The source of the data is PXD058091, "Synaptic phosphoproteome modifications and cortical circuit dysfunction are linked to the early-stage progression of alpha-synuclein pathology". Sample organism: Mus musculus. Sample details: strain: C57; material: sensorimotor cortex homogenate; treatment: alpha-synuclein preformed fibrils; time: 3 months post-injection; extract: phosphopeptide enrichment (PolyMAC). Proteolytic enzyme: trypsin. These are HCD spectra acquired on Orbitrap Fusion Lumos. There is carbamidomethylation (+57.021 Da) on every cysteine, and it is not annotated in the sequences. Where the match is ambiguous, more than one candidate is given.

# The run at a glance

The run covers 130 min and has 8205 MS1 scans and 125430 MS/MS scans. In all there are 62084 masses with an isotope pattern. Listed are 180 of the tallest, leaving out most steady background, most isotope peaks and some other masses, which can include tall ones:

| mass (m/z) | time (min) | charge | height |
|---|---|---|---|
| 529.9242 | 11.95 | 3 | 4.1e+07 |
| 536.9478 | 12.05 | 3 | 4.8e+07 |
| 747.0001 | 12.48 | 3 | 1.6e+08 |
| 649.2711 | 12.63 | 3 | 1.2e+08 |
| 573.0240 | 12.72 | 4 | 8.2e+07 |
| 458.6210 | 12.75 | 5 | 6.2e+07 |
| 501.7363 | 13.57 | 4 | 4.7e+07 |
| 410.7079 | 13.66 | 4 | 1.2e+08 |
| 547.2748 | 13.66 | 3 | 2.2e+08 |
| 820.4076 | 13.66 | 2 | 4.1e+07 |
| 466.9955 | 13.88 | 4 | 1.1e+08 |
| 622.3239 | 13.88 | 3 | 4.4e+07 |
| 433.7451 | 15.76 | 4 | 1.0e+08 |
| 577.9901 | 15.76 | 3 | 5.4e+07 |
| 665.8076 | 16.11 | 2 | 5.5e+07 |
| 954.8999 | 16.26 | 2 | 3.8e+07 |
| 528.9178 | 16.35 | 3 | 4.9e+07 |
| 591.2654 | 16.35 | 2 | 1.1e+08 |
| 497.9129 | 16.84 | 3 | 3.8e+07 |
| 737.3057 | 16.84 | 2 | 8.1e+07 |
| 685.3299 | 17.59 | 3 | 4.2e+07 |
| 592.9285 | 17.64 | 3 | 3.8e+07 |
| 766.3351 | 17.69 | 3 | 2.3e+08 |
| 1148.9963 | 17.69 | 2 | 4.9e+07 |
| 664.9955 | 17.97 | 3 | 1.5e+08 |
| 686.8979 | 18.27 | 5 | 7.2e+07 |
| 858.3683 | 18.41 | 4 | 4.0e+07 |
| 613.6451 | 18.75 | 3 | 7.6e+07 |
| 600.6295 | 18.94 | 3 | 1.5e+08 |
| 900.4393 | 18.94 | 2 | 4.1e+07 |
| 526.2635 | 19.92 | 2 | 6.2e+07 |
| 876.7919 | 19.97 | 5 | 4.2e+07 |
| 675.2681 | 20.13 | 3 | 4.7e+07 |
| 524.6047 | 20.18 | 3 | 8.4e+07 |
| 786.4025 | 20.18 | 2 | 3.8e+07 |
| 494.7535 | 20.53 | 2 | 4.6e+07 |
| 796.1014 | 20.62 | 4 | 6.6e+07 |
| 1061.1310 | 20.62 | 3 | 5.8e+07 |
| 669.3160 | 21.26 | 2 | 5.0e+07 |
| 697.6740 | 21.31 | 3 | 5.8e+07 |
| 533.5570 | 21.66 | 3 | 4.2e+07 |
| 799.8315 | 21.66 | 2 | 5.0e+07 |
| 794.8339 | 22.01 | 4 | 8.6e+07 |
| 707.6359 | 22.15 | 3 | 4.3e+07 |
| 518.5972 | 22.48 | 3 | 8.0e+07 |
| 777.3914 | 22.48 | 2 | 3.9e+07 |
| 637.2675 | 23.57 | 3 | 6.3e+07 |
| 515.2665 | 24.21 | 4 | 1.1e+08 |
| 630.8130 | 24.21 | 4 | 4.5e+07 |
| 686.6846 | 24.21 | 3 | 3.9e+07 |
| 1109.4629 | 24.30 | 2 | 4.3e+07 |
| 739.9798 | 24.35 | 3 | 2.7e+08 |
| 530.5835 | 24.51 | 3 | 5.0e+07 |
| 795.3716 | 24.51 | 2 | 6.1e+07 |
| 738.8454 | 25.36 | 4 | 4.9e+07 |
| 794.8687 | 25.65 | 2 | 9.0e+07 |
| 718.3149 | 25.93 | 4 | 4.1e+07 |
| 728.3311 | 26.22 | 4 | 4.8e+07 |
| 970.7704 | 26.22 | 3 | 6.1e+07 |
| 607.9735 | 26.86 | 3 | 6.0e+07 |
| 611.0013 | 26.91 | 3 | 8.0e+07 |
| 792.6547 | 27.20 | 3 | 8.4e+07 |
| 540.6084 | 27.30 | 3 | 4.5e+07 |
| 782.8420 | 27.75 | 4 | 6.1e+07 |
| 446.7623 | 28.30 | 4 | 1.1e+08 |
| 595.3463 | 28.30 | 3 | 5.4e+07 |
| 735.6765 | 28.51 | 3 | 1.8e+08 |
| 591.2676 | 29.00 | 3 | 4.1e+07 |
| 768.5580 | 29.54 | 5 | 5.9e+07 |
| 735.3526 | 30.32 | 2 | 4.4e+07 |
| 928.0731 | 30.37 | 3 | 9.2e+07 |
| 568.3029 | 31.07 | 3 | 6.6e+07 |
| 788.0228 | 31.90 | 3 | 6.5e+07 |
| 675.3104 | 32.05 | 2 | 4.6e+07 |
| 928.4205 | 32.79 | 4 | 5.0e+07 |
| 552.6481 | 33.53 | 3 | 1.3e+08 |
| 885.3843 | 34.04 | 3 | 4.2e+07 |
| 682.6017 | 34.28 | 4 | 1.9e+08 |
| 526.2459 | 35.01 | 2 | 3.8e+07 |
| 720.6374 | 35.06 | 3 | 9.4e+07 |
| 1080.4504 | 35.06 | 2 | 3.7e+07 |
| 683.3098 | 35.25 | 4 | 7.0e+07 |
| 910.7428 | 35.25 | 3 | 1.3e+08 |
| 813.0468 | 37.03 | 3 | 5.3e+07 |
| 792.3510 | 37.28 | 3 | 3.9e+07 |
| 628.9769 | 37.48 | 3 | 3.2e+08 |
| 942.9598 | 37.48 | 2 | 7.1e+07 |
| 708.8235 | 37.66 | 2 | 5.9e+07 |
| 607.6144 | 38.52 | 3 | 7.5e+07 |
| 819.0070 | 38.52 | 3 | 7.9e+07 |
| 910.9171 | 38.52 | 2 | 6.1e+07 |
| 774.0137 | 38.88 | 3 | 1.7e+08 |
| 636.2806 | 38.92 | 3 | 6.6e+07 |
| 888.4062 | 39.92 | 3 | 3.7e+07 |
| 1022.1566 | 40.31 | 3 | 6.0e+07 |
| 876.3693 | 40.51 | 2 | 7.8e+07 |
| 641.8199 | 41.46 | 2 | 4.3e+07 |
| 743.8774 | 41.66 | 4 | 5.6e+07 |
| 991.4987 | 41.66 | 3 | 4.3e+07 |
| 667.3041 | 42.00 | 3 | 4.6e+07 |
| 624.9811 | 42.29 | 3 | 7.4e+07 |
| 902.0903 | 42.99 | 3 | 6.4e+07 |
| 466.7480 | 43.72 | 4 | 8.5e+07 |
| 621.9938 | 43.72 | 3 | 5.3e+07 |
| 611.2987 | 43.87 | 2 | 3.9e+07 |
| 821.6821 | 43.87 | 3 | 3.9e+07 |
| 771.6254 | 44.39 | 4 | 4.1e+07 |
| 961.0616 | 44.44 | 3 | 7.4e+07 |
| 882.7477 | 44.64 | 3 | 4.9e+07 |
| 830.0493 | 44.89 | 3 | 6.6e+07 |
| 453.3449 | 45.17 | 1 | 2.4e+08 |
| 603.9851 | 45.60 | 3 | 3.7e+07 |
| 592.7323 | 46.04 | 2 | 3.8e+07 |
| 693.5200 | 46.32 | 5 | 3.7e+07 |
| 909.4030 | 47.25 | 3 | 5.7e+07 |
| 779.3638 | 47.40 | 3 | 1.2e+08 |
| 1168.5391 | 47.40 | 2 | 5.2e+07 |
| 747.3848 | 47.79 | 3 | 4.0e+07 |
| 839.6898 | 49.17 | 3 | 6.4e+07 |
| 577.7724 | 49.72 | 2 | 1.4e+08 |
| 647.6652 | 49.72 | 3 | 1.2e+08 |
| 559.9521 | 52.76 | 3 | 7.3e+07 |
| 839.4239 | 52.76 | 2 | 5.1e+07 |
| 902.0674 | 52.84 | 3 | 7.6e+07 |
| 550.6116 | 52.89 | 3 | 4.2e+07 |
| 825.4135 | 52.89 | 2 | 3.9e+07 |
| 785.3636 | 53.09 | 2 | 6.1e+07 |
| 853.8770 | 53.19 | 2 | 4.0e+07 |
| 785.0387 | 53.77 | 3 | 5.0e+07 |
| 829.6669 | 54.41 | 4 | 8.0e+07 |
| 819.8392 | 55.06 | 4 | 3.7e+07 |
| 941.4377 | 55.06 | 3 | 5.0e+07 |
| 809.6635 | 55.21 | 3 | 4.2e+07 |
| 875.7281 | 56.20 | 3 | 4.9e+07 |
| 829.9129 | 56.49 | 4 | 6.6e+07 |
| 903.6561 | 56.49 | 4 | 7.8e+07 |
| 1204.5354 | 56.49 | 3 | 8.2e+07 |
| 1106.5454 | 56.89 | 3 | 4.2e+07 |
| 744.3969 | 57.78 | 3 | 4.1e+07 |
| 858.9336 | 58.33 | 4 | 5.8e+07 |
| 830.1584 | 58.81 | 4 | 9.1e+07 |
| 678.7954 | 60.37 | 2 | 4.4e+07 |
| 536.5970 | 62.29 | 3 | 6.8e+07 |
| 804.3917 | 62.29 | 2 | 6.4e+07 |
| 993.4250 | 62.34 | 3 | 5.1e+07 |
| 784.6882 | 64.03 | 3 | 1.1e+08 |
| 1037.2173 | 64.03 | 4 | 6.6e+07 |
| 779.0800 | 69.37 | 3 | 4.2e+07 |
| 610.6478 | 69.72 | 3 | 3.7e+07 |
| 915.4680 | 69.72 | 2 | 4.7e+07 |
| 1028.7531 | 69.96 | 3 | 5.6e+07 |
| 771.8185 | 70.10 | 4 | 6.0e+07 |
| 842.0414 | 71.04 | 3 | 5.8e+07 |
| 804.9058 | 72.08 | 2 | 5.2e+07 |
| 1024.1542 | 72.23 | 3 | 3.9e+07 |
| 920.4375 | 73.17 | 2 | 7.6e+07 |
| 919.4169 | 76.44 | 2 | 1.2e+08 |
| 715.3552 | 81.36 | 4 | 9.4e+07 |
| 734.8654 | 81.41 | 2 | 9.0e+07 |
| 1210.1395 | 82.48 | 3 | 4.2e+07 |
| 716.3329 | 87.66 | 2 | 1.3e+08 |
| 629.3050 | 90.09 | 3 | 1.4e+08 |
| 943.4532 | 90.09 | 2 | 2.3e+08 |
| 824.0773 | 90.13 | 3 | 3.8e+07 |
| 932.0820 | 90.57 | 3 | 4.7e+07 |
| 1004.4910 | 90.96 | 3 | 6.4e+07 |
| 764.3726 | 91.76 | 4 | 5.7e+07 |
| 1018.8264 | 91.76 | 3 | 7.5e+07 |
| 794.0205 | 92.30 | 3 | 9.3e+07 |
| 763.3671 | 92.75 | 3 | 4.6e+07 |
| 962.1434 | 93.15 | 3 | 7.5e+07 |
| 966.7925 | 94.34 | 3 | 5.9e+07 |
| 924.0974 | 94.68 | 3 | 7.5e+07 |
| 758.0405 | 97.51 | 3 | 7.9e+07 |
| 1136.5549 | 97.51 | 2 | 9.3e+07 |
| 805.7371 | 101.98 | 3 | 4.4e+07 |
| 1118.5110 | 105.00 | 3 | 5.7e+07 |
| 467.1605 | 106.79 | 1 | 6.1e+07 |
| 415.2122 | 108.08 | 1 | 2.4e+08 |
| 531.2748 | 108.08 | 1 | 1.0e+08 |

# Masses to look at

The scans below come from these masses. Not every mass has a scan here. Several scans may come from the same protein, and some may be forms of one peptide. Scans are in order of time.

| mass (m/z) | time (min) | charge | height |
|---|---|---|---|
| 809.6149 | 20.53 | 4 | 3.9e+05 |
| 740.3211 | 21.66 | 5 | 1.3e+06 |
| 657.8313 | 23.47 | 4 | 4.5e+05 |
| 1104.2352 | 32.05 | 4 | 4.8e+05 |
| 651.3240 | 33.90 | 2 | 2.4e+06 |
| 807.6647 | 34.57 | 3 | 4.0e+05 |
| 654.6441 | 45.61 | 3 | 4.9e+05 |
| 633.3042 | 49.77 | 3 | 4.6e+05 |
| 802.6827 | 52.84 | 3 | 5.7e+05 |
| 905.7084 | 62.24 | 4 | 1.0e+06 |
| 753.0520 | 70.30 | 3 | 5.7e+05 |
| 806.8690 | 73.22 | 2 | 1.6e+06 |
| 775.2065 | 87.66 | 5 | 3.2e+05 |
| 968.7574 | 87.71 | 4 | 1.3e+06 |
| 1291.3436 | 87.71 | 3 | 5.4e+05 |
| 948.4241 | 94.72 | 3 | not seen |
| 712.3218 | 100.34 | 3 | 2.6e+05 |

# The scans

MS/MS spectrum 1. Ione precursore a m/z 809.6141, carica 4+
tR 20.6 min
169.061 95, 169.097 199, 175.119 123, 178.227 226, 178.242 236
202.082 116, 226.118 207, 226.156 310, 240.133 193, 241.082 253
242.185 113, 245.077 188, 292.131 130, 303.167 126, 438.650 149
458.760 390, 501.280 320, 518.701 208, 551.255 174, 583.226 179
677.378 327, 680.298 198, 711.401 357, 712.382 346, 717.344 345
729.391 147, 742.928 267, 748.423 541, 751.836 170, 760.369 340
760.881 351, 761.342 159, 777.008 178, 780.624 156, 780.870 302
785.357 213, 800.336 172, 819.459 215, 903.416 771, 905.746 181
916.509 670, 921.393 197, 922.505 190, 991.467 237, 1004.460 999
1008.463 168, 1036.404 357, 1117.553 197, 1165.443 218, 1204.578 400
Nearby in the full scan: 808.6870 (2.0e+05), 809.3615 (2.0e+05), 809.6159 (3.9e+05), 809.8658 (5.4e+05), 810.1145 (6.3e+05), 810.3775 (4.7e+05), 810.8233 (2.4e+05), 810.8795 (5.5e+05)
Annotation: 677.378 = y6, 748.423 = y7 +A, 819.459 = y8 +A, 916.509 = y9 +P, 458.760 = y9++, 742.928 = y14++, 922.505 = y17++ +EET, 551.255 = b5, 680.298 = b6 +E, 242.185 = y2-H2O, 1036.404 = b10-H3PO4, 518.701 = b10-H3PO4++, 1165.443 = b11-H3PO4, 583.226 = b11-H3PO4++, 240.133 = internal PAA
Match: LANHDEGS(+79.97)DDEEEETPKKNTPAASTTQLK - 90%
From: a variant or close relative of Coiled-coil and C2 domain-containing protein 1A (Cc2d1a, Q8K1A6)
Another precursor seems to contribute: VDNSSLTGESEPQTR (2+), giving 175.119 = y1, 501.280 = y4, 717.344 = b7, 903.416 = y8, 1004.460 = y9, 1117.553 = y10, 1204.578 = y11

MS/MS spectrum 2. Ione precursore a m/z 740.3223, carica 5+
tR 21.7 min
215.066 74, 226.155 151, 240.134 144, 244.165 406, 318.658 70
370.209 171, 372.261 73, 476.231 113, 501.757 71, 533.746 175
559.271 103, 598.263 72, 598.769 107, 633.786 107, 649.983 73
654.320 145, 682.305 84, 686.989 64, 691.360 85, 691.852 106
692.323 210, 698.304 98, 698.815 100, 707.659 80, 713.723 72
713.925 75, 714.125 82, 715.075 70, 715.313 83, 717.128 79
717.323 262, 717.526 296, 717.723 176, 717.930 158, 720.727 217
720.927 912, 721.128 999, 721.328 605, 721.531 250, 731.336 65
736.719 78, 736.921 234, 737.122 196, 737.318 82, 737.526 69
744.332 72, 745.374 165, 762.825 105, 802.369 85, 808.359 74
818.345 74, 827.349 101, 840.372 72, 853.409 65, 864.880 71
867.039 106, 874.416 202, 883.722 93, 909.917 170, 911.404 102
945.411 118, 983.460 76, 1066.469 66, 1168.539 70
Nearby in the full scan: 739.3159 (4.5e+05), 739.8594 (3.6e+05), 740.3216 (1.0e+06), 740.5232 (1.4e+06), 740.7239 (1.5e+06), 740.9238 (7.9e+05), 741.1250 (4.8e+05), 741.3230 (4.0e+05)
Annotation: no ion series assigned
Match: no peptide assigned

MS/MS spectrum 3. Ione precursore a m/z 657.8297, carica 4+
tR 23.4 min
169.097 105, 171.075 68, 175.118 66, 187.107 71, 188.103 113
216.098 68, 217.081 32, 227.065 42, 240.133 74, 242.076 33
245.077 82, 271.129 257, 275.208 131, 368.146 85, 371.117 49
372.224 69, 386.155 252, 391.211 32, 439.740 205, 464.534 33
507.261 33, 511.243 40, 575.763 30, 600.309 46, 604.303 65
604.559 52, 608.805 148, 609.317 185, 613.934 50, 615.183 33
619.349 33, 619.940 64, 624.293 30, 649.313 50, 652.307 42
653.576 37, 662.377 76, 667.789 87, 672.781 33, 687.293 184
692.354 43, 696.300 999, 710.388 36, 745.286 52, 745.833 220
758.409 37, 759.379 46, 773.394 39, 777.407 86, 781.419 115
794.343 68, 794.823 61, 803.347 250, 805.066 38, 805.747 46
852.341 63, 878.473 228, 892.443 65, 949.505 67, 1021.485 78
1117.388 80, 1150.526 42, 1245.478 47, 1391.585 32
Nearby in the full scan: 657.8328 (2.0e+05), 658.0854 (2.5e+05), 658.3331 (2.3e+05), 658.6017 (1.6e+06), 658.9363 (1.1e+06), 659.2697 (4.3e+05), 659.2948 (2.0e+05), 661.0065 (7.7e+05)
Annotation: 372.224 = y4, 781.419 = y9, 391.211 = y9++, 878.473 = y10 +P, 439.740 = y10++, 949.505 = y11 +A, 216.098 = b2 +NT, 187.107 = y2-NH3, 188.103 = a2, 653.576 = precursor-NH3++++
Match: NTPAASTTQLKSS(+79.97)PSKAPPSGPAPAGK - 30%; NTPAASTTQLKS(+79.97)SPSKAPPSGPAPAGK - 5%; NTPAASTTQLKSSPS(+79.97)KAPPSGPAPAGK - 5%; NTPAAS(+79.97)TTQLKSSPSKAPPSGPAPAGK - 5%; other - 55%
Positional isomers that this scan does not fully resolve.
From: Coiled-coil and C2 domain-containing protein 1A (Cc2d1a, Q8K1A6), if the peptide is right

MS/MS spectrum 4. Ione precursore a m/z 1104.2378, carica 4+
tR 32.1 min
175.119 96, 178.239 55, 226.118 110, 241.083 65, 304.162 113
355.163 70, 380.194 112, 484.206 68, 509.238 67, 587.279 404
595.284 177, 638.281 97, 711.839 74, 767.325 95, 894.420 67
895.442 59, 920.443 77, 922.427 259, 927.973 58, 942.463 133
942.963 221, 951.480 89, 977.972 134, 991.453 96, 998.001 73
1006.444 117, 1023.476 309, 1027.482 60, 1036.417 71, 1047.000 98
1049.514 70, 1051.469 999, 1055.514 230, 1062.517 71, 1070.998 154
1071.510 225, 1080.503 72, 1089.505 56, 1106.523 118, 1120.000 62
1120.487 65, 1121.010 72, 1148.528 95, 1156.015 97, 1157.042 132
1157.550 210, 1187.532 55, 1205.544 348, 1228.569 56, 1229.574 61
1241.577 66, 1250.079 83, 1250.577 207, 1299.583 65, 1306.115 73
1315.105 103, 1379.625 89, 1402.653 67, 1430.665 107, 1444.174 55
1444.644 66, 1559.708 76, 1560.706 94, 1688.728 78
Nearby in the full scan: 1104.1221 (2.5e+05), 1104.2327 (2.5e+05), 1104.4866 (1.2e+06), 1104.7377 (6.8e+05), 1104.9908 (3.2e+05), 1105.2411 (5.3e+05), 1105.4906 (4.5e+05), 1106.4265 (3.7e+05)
Annotation: 175.119 = y1 +R, 304.162 = y2 +E, 587.279 = y5 +PGE, 991.453 = y17++, 1120.000 = y20++ +GEA, 595.284 = b5, 922.427 = b8 +PTE, 1051.469 = b9 +E, 1148.528 = b10 +P, 1205.544 = b11 +G, 1430.665 = b13 +PQ, 1559.708 = b14 +E, 1688.728 = b15 +E, 711.839 = y13-H3PO4++, 942.463 = y17-H3PO4++, 977.972 = y18-H3PO4++, 1106.523 = y21-H3PO4++, 1250.079 = y24-H3PO4++, 1187.532 = b11-H2O, 1023.476 = a9, 1402.653 = a13, 226.118 = internal PQ, 355.163 = internal PQE, 380.194 = internal PGPQ, 484.206 = internal PQEE, 509.238 = internal PGPQE, 638.281 = internal PGPQEE, 942.963 = y17-H3PO4++ 13C, 1250.577 = y24-H3PO4++ 13C, 1560.706 = b14 13C
Match: (-17.03)-QTPERPTEEPGPQEEEGETAGEAPQVHHAATERTS(+79.97)PGEER - 70%; (-17.03)-QTPERPTEEPGPQEEEGETAGEAPQVHHAATERT(+79.97)SPGEER - 10%; (-17.03)-QTPERPTEEPGPQEEEGETAGEAPQVHHAAT(+79.97)ERTSPGEER - 10%
Positional isomers that this scan does not fully resolve.
From: Spectrin beta chain (Sptb, Q3UGX2)

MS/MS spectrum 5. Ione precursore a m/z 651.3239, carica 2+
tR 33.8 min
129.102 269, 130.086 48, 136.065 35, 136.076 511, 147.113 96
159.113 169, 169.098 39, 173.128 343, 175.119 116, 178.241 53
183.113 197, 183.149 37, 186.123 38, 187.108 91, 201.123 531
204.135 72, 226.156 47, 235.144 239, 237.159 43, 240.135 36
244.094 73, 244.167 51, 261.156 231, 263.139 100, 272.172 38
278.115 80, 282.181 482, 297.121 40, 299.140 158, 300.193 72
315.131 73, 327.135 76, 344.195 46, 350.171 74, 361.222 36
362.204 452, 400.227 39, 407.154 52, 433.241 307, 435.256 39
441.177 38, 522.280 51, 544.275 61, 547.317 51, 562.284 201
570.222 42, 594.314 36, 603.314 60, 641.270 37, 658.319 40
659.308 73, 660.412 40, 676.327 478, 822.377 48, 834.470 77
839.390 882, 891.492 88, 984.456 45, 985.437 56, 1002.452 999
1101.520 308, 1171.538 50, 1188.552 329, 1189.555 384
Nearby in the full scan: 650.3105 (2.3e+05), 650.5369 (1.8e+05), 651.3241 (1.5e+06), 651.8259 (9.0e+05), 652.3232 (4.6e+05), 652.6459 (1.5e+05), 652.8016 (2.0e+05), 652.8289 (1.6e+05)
Annotation: 147.113 = y1 +K, 204.135 = y2 +G, 261.156 = y3 +G, 362.204 = y4 +T, 433.241 = y5 +A, 562.284 = y6 +E, 676.327 = y7 +N, 839.390 = y8 +Y, 1002.452 = y9 +Y, 1101.520 = y10 +V, 1188.552 = y11 +S, 201.123 = b2 +IS, 300.193 = b3 +V, 129.102 = y1-H2O, 130.086 = y1-NH3, 186.123 = y2-H2O, 187.108 = y2-NH3, 344.195 = y4-H2O, 544.275 = y6-H2O, 658.319 = y7-H2O, 985.437 = y9-NH3, 1171.538 = y11-NH3, 183.113 = b2-H2O, 282.181 = b3-H2O, 173.128 = a2, 235.144 = internal VY-CO, 244.094 = internal NE, 263.139 = internal VY, 278.115 = internal YN, 297.121 = internal NEA-H2O, 299.140 = internal YY-CO, 315.131 = internal NEA, 327.135 = internal YY, 350.171 = internal SVY, 407.154 = internal YNE, 441.177 = internal YYN, 570.222 = internal YYNE, 136.076 = immonium Y, 1189.555 = y11 13C
Match: ISVYYNEATGGK - 99%
From: Tubulin beta-5 chain (Tubb5, P99024)

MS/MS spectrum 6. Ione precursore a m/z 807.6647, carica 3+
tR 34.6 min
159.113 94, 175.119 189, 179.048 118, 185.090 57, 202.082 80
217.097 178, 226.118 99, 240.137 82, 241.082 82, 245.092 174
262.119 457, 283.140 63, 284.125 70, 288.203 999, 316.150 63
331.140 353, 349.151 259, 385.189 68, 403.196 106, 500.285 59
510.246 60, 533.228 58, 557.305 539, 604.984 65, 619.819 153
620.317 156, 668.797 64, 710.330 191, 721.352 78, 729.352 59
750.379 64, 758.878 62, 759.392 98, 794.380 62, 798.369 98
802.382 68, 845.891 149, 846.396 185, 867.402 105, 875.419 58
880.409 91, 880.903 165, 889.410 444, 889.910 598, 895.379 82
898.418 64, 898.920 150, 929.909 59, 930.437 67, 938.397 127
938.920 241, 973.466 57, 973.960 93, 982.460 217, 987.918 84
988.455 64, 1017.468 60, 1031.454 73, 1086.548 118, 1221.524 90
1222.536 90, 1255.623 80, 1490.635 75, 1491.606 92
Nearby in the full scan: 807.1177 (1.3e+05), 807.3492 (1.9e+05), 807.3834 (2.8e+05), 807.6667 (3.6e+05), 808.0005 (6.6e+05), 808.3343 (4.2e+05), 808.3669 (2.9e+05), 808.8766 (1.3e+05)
Annotation: 175.119 = y1 +R, 288.203 = y2 +L, 500.285 = y4 +PD, 557.305 = y5 +G, 729.352 = y7 +GD, 262.119 = b2 +FN, 349.151 = b3 +S, 798.369 = y8-H3PO4, 938.397 = y17-H3PO4++, 1031.454 = y19-H3PO4++, 245.092 = b2-NH3, 331.140 = b3-H2O
Match: FNSVSSYSDSRKS(+79.97)S(+79.97)GDGPDLR - 40%; FNSVSSYSDS(+79.97)RKSS(+79.97)GDGPDLR - 20%; FNSVSSYSDS(+79.97)RKS(+79.97)SGDGPDLR - 5%; other - 35%
Positional isomers that this scan does not fully resolve.
From: Nitric oxide synthase 1 (Nos1, Q9Z0J4), if the peptide is right

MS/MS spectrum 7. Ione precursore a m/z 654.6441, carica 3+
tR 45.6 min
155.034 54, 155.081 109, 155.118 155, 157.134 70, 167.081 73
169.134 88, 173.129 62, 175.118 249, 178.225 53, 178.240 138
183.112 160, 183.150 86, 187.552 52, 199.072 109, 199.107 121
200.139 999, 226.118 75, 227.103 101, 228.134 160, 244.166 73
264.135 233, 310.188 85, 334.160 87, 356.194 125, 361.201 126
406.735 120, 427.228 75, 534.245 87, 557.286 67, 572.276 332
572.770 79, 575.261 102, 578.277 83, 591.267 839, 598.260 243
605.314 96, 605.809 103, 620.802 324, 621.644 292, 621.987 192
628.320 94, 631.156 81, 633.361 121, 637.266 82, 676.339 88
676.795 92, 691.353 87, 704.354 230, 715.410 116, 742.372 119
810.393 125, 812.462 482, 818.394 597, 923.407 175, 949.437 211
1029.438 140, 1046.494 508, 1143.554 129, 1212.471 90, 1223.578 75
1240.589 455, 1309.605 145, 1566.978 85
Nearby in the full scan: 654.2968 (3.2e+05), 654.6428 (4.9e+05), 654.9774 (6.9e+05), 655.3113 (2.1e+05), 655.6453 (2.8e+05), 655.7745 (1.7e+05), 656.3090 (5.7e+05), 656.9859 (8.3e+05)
Annotation: 175.118 = y1 +R, 534.245 = y4 +MNN, 591.267 = y5 +G, 704.354 = y6 +L, 818.394 = y7 +N, 949.437 = y8 +M, 1046.494 = y9 +P, 1143.554 = y10 +P, 572.276 = y10++, 1240.589 = y11 +P, 620.802 = y11++, 228.134 = b2 +NI, 356.194 = b3 +Q, 427.228 = b4 +A, 572.770 = b10++, 1223.578 = y11-NH3, 1309.605 = y12-H3PO4, 361.201 = b7-H3PO4++, 200.139 = a2, 621.987 = precursor-H3PO4+++
Match: NIQAKS(+79.97)PPPMNLGMNNR - 99%
From: Myocyte-specific enhancer factor 2C (Mef2c, Q8CFN5)

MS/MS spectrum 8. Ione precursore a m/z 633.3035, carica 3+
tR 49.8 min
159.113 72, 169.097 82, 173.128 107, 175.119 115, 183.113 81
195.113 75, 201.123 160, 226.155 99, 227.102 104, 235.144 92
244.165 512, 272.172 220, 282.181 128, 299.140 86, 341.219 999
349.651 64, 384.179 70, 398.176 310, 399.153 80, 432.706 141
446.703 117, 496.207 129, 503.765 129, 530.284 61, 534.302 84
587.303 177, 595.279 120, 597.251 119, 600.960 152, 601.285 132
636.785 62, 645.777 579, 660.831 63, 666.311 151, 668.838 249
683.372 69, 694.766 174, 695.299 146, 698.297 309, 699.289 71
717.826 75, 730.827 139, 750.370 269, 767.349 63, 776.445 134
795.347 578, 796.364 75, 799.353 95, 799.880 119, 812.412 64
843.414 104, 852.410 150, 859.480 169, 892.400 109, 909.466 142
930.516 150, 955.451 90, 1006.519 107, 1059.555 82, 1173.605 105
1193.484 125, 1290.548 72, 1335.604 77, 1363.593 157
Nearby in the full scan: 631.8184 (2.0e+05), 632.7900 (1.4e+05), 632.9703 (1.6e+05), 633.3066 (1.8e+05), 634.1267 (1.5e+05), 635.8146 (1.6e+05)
Annotation: 175.119 = y1 +R, 272.172 = y2 +P, 534.302 = y4 +YV, 776.445 = y7 +GGK, 717.826 = y12++, 799.353 = y13++ +Y, 892.400 = y15++ +SV, 201.123 = b2 +IS, 1363.593 = b12, 859.480 = y8-H3PO4, 930.516 = y9-H3PO4, 1059.555 = y10-H3PO4, 530.284 = y10-H3PO4++, 1173.605 = y11-H3PO4, 587.303 = y11-H3PO4++, 668.838 = y12-H3PO4++, 750.370 = y13-H3PO4++, 843.414 = y15-H3PO4++, 183.113 = b2-H2O, 282.181 = b3-H2O, 173.128 = a2, 1335.604 = a12
Match: ISVYYNEAT(+79.97)GGKYVPR selected as M+1 - 95%
From: Tubulin beta-5 chain (Tubb5, P99024)

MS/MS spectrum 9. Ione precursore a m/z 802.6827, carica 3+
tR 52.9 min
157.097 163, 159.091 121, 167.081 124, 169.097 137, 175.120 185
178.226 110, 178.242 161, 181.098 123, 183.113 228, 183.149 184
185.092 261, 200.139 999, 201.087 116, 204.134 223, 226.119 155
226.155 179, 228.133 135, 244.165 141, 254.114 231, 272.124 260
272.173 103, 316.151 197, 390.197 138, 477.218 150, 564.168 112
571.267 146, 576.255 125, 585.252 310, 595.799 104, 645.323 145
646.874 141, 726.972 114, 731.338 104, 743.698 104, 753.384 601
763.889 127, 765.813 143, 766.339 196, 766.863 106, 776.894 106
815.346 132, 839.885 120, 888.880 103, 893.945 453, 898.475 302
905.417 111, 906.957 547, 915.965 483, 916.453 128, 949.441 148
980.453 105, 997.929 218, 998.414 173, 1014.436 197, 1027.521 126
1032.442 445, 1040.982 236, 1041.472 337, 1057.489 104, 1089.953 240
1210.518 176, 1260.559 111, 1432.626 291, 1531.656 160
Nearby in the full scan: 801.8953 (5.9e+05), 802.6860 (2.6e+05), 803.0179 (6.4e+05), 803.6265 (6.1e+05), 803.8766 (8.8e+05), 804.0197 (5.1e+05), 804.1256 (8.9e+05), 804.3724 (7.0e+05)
Annotation: 204.134 = y2 +GK, 390.197 = y4 +GE, 645.323 = y7 +PAS, 765.813 = y15++, 815.346 = y16++ +V, 888.880 = y17++ +F, 997.929 = y19++ +SM, 1089.953 = y21++ +PS, 726.972 = y21+++, 228.133 = b2 +NL, 316.151 = y3-NH3, 1432.626 = y15-H3PO4, 766.339 = y16-H3PO4++, 839.885 = y17-H3PO4++, 905.417 = y18-H3PO4++, 1032.442 = y20-H2O++, 1040.982 = y21-H3PO4++, 200.139 = a2, 254.114 = internal PSS-H2O, 272.124 = internal PSS
Match: NLPSSMFVSSDDASRS(+79.97)PASGEGK - 60%; NLPSSMFVSSDDAS(+79.97)RSPASGEGK - 15%; NLPSSMFVSS(+79.97)DDASRSPASGEGK - 5%; other - 20%
Positional isomers that this scan does not fully resolve.
From: Lariat debranching enzyme (Dbr1, Q923B1)

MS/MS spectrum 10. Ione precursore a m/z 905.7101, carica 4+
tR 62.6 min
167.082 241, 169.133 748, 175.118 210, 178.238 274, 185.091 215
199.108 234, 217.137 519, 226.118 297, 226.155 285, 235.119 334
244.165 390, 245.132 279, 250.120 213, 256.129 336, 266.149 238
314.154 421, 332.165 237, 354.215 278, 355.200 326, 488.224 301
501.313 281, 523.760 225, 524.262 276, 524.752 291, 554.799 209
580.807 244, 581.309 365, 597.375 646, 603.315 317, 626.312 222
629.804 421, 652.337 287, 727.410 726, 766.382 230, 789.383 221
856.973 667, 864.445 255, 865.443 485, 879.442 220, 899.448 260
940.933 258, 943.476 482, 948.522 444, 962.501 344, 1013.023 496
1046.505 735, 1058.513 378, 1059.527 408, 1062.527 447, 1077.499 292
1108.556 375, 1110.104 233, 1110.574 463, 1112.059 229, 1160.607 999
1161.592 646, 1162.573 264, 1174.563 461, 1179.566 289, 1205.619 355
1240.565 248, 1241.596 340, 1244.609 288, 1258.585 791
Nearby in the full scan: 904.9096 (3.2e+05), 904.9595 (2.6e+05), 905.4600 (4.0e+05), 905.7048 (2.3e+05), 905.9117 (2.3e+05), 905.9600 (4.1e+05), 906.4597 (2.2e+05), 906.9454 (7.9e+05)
Annotation: 244.165 = y2 +PK, 597.375 = y5 +PKQ, 1046.505 = y9, 523.760 = y9++, 1258.585 = y11 +PN(+0.98), 629.804 = y11++, 245.132 = b2 +LM, 332.165 = b3 +S, 554.799 = b10++, 1205.619 = b11 +P, 603.315 = b11++, 226.155 = y2-H2O, 354.215 = y3-H2O, 355.200 = y3-NH3, 948.522 = y9-H3PO4, 1160.607 = y11-H3PO4, 1240.565 = y11-H2O, 580.807 = y11-H3PO4++, 1013.023 = y21-H3PO4++, 314.154 = b3-H2O, 962.501 = b9-H2O, 217.137 = a2, 256.129 = internal PAS, 266.149 = internal PPA, 524.262 = y9++ 13C, 581.309 = y11-H3PO4++ 13C
Match: LMSLLTSPHQPPPPPPASASPSAVPN(+0.98)GPQS(+79.97)PKQPK selected as M+1 - 60%; other - 40%
From: Formin-binding protein 1 (Fnbp1, Q80TY0), if the peptide is right

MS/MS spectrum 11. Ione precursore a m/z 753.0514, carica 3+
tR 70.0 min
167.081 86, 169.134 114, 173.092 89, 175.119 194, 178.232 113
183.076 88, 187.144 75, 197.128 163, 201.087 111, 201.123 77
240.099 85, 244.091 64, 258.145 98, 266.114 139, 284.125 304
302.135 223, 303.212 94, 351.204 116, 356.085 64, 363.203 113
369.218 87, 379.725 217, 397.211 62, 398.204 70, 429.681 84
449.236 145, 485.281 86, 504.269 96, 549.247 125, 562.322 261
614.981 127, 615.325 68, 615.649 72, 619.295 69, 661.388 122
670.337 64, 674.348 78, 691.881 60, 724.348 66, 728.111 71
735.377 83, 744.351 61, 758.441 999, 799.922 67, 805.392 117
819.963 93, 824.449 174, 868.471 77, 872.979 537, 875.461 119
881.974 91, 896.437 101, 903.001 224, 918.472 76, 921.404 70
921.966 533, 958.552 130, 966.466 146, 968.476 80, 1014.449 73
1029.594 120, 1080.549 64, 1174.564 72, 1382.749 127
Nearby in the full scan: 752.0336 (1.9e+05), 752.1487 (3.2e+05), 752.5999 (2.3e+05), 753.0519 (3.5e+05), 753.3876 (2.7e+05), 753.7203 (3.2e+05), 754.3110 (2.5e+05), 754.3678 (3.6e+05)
Annotation: 504.269 = y4, 619.295 = y5 +D, 805.392 = y7 +SV, 918.472 = y8 +L, 1382.749 = y13, 691.881 = y13++, 921.966 = y17++, 201.087 = b2 +EA, 302.135 = b3 +T, 670.337 = b13++, 258.145 = y2-H2O, 824.449 = y16-H3PO4++, 872.979 = y17-H3PO4++, 183.076 = b2-H2O, 284.125 = b3-H2O, 397.211 = b4-H2O, 173.092 = a2
Match: EATLPPVS(+79.97)PPKAALSVDEVEK - 90%
From: Eukaryotic translation initiation factor 4 gamma 1 (Eif4g1, Q6NZJ6)

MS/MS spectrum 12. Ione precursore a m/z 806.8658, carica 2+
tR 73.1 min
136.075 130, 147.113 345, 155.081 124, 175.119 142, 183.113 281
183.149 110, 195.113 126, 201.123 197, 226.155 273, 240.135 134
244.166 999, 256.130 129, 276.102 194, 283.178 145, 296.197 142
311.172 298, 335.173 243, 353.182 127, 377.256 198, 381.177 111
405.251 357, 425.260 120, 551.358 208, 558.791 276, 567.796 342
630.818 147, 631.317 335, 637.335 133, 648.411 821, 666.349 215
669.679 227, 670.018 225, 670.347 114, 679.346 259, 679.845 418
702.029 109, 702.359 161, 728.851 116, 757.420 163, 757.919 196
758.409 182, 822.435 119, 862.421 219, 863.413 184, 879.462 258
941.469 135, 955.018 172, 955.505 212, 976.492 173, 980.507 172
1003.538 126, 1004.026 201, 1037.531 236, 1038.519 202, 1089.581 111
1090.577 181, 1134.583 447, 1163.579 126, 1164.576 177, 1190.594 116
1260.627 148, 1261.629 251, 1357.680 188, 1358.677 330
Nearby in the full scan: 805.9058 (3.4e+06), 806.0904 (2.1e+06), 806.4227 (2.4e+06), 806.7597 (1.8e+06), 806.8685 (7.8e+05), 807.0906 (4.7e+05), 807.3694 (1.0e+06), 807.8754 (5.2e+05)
Annotation: 147.113 = y1 +K, 666.349 = y6, 822.435 = y8 +GV, 879.462 = y9 +G, 980.507 = y10 +T, 1037.531 = y11 +G, 1134.583 = y12 +P, 567.796 = y12++, 558.791 = y12-H2O++, 702.359 = y15-H3PO4++, 381.177 = b4-H3PO4, 256.130 = internal PGT
Match: (-17.03)-QSS(+79.97)LPGTGGVASDFVK - 50%; (-17.03)-QS(+79.97)SLPGTGGVASDFVK - 50%
Positional isomers that this scan does not fully resolve.
From: Serine/threonine-protein kinase WNK2 (Wnk2, Q3UH66)

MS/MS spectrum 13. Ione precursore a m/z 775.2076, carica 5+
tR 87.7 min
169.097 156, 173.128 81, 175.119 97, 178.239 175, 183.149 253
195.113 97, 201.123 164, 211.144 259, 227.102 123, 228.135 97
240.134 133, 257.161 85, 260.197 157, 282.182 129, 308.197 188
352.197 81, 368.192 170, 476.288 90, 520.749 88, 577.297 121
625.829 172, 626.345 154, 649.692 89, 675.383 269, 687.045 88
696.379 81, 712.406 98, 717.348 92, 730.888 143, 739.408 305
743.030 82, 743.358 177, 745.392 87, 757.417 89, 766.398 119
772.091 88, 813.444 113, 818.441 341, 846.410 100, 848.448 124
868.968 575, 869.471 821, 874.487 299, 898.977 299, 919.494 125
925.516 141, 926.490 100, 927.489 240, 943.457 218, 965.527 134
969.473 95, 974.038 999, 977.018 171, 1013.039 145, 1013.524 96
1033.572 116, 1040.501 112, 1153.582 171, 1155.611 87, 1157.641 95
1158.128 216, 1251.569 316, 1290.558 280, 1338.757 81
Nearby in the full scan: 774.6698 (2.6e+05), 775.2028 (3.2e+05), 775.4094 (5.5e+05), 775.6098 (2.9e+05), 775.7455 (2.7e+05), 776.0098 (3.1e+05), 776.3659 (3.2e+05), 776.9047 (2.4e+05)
Annotation: 175.119 = y1 +R, 919.494 = y8, 739.408 = y13++, 818.441 = y15++ +SA, 868.968 = y16++ +T, 925.516 = y17++ +L, 974.038 = y18++ +P, 649.692 = y18+++, 1157.641 = y22++, 772.091 = y22+++, 874.487 = y25+++ +PPL, 211.144 = b2 +LP, 308.197 = b3 +P, 745.392 = b7, 1251.569 = b11, 352.197 = y3-NH3, 730.888 = y13-NH3++, 965.527 = y18-NH3++, 927.489 = b9-H3PO4, 1153.582 = b11-H3PO4, 183.149 = a2, 169.097 = internal PA, 195.113 = internal PP, 227.102 = internal PE, 240.134 = internal PAA, 282.182 = internal LPA, 368.192 = internal PAAQ, 476.288 = internal PPLPA, 869.471 = y16++ 13C
Match: LPPPPDQLS(+79.97)PEPPLPAAQPLTSASTLTRPEVPQPPR - 90%
From: Coiled-coil and C2 domain-containing protein 1A (Cc2d1a, Q8K1A6)

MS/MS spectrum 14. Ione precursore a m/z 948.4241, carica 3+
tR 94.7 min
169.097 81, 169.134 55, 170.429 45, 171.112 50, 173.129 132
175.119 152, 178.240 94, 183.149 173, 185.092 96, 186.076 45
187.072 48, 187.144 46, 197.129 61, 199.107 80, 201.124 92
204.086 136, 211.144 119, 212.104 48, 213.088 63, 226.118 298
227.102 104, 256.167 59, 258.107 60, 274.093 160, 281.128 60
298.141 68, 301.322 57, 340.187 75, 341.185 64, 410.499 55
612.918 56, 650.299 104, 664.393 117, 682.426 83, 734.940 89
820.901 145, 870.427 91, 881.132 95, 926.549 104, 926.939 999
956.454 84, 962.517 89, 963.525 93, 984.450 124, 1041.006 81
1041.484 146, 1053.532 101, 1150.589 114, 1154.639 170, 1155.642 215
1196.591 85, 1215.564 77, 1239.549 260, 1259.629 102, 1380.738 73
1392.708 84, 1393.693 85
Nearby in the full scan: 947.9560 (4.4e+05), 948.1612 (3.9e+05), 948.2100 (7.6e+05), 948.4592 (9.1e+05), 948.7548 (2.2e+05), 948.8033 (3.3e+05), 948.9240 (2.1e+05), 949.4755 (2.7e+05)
Annotation: no ion series assigned
Match: no confident match

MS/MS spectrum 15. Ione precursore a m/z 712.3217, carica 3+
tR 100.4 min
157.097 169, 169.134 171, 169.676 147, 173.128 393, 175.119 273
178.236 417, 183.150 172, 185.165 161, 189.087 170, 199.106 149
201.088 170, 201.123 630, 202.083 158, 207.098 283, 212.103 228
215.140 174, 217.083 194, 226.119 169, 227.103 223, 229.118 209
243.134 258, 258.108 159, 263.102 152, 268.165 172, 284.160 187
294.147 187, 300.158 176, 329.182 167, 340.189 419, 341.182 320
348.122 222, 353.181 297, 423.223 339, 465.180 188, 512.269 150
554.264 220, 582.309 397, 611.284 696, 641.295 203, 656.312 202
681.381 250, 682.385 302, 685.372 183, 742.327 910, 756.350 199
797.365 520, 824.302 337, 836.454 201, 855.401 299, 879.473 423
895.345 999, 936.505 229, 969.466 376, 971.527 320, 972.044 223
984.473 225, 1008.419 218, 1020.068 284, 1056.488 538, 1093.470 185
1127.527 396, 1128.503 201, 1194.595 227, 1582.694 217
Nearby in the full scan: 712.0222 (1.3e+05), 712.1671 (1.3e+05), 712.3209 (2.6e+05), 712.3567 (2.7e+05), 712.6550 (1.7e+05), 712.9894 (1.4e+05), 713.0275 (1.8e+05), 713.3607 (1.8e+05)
Annotation: 423.223 = y3 +FEK, 554.264 = y4 +M, 611.284 = y5 +G, 742.327 = y6 +M, 855.401 = y7 +L, 969.466 = y8 +N, 1056.488 = y9 +S, 1127.527 = y10 +A, 284.160 = b3 +VPS, 824.302 = b7, 895.345 = b8 +A, 1008.419 = b9 +L, 797.365 = b8-H3PO4, 169.134 = a2, 465.180 = internal GMFE
Match: VPSTET(+79.97)EALASNLMGMFEK - 40%; VPST(+79.97)ETEALASNLMGMFEK - 40%; VPS(+79.97)TETEALASNLMGMFEK - 15%
Positional isomers that this scan does not fully resolve.
From: Rab GDP dissociation inhibitor alpha (Gdi1, P50396)

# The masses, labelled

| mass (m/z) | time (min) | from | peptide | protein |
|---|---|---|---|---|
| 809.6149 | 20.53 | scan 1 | LANHDEGS(+79.97)DDEEEETPKKNTPAASTTQLK | a variant or close relative of Cc2d1a |
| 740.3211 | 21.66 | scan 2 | unknown | - |
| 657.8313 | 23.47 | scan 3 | NTPAASTTQLKSS(+79.97)PSKAPPSGPAPAGK (only a guess) | Cc2d1a, if the peptide is right |
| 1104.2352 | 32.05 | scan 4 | (-17.03)-QTPERPTEEPGPQEEEGETAGEAPQVHHAATERTS(+79.97)PGEER (site uncertain) | Sptb |
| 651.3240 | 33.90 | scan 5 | ISVYYNEATGGK | Tubb5 |
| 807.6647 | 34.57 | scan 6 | FNSVSSYSDSRKS(+79.97)S(+79.97)GDGPDLR (only a guess) | Nos1, if the peptide is right |
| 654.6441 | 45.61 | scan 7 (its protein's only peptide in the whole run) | NIQAKS(+79.97)PPPMNLGMNNR | Mef2c (rests on one peptide) |
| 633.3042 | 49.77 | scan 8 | ISVYYNEAT(+79.97)GGKYVPR selected as M+1 | Tubb5 |
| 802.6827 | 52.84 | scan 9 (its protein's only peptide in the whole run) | NLPSSMFVSSDDASRS(+79.97)PASGEGK (site uncertain) | Dbr1 (rests on one peptide) |
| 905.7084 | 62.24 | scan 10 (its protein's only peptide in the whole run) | LMSLLTSPHQPPPPPPASASPSAVPN(+0.98)GPQS(+79.97)PKQPK selected as M+1 (uncertain) | Fnbp1, if the peptide is right (rests on one peptide) |
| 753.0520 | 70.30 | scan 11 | EATLPPVS(+79.97)PPKAALSVDEVEK | Eif4g1 |
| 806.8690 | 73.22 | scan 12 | (-17.03)-QSS(+79.97)LPGTGGVASDFVK (site uncertain) | Wnk2 |
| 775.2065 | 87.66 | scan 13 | LPPPPDQLS(+79.97)PEPPLPAAQPLTSASTLTRPEVPQPPR | Cc2d1a |
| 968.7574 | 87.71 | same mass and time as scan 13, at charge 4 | LPPPPDQLS(+79.97)PEPPLPAAQPLTSASTLTRPEVPQPPR | Cc2d1a |
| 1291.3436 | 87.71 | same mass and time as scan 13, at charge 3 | LPPPPDQLS(+79.97)PEPPLPAAQPLTSASTLTRPEVPQPPR | Cc2d1a |
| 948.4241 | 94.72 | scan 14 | unknown | - |
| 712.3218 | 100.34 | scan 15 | VPSTET(+79.97)EALASNLMGMFEK (site uncertain) | Gdi1 |

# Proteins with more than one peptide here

- Scans 1 and 13: 2 peptides of Coiled-coil and C2 domain-containing protein 1A (Cc2d1a, Q8K1A6) or of its close relatives. Scan 3 may belong here too.
- Scans 5 and 8: 2 peptides of Tubulin beta-5 chain (Tubb5, P99024). These scans cover residues 47-62 of its 444 residues.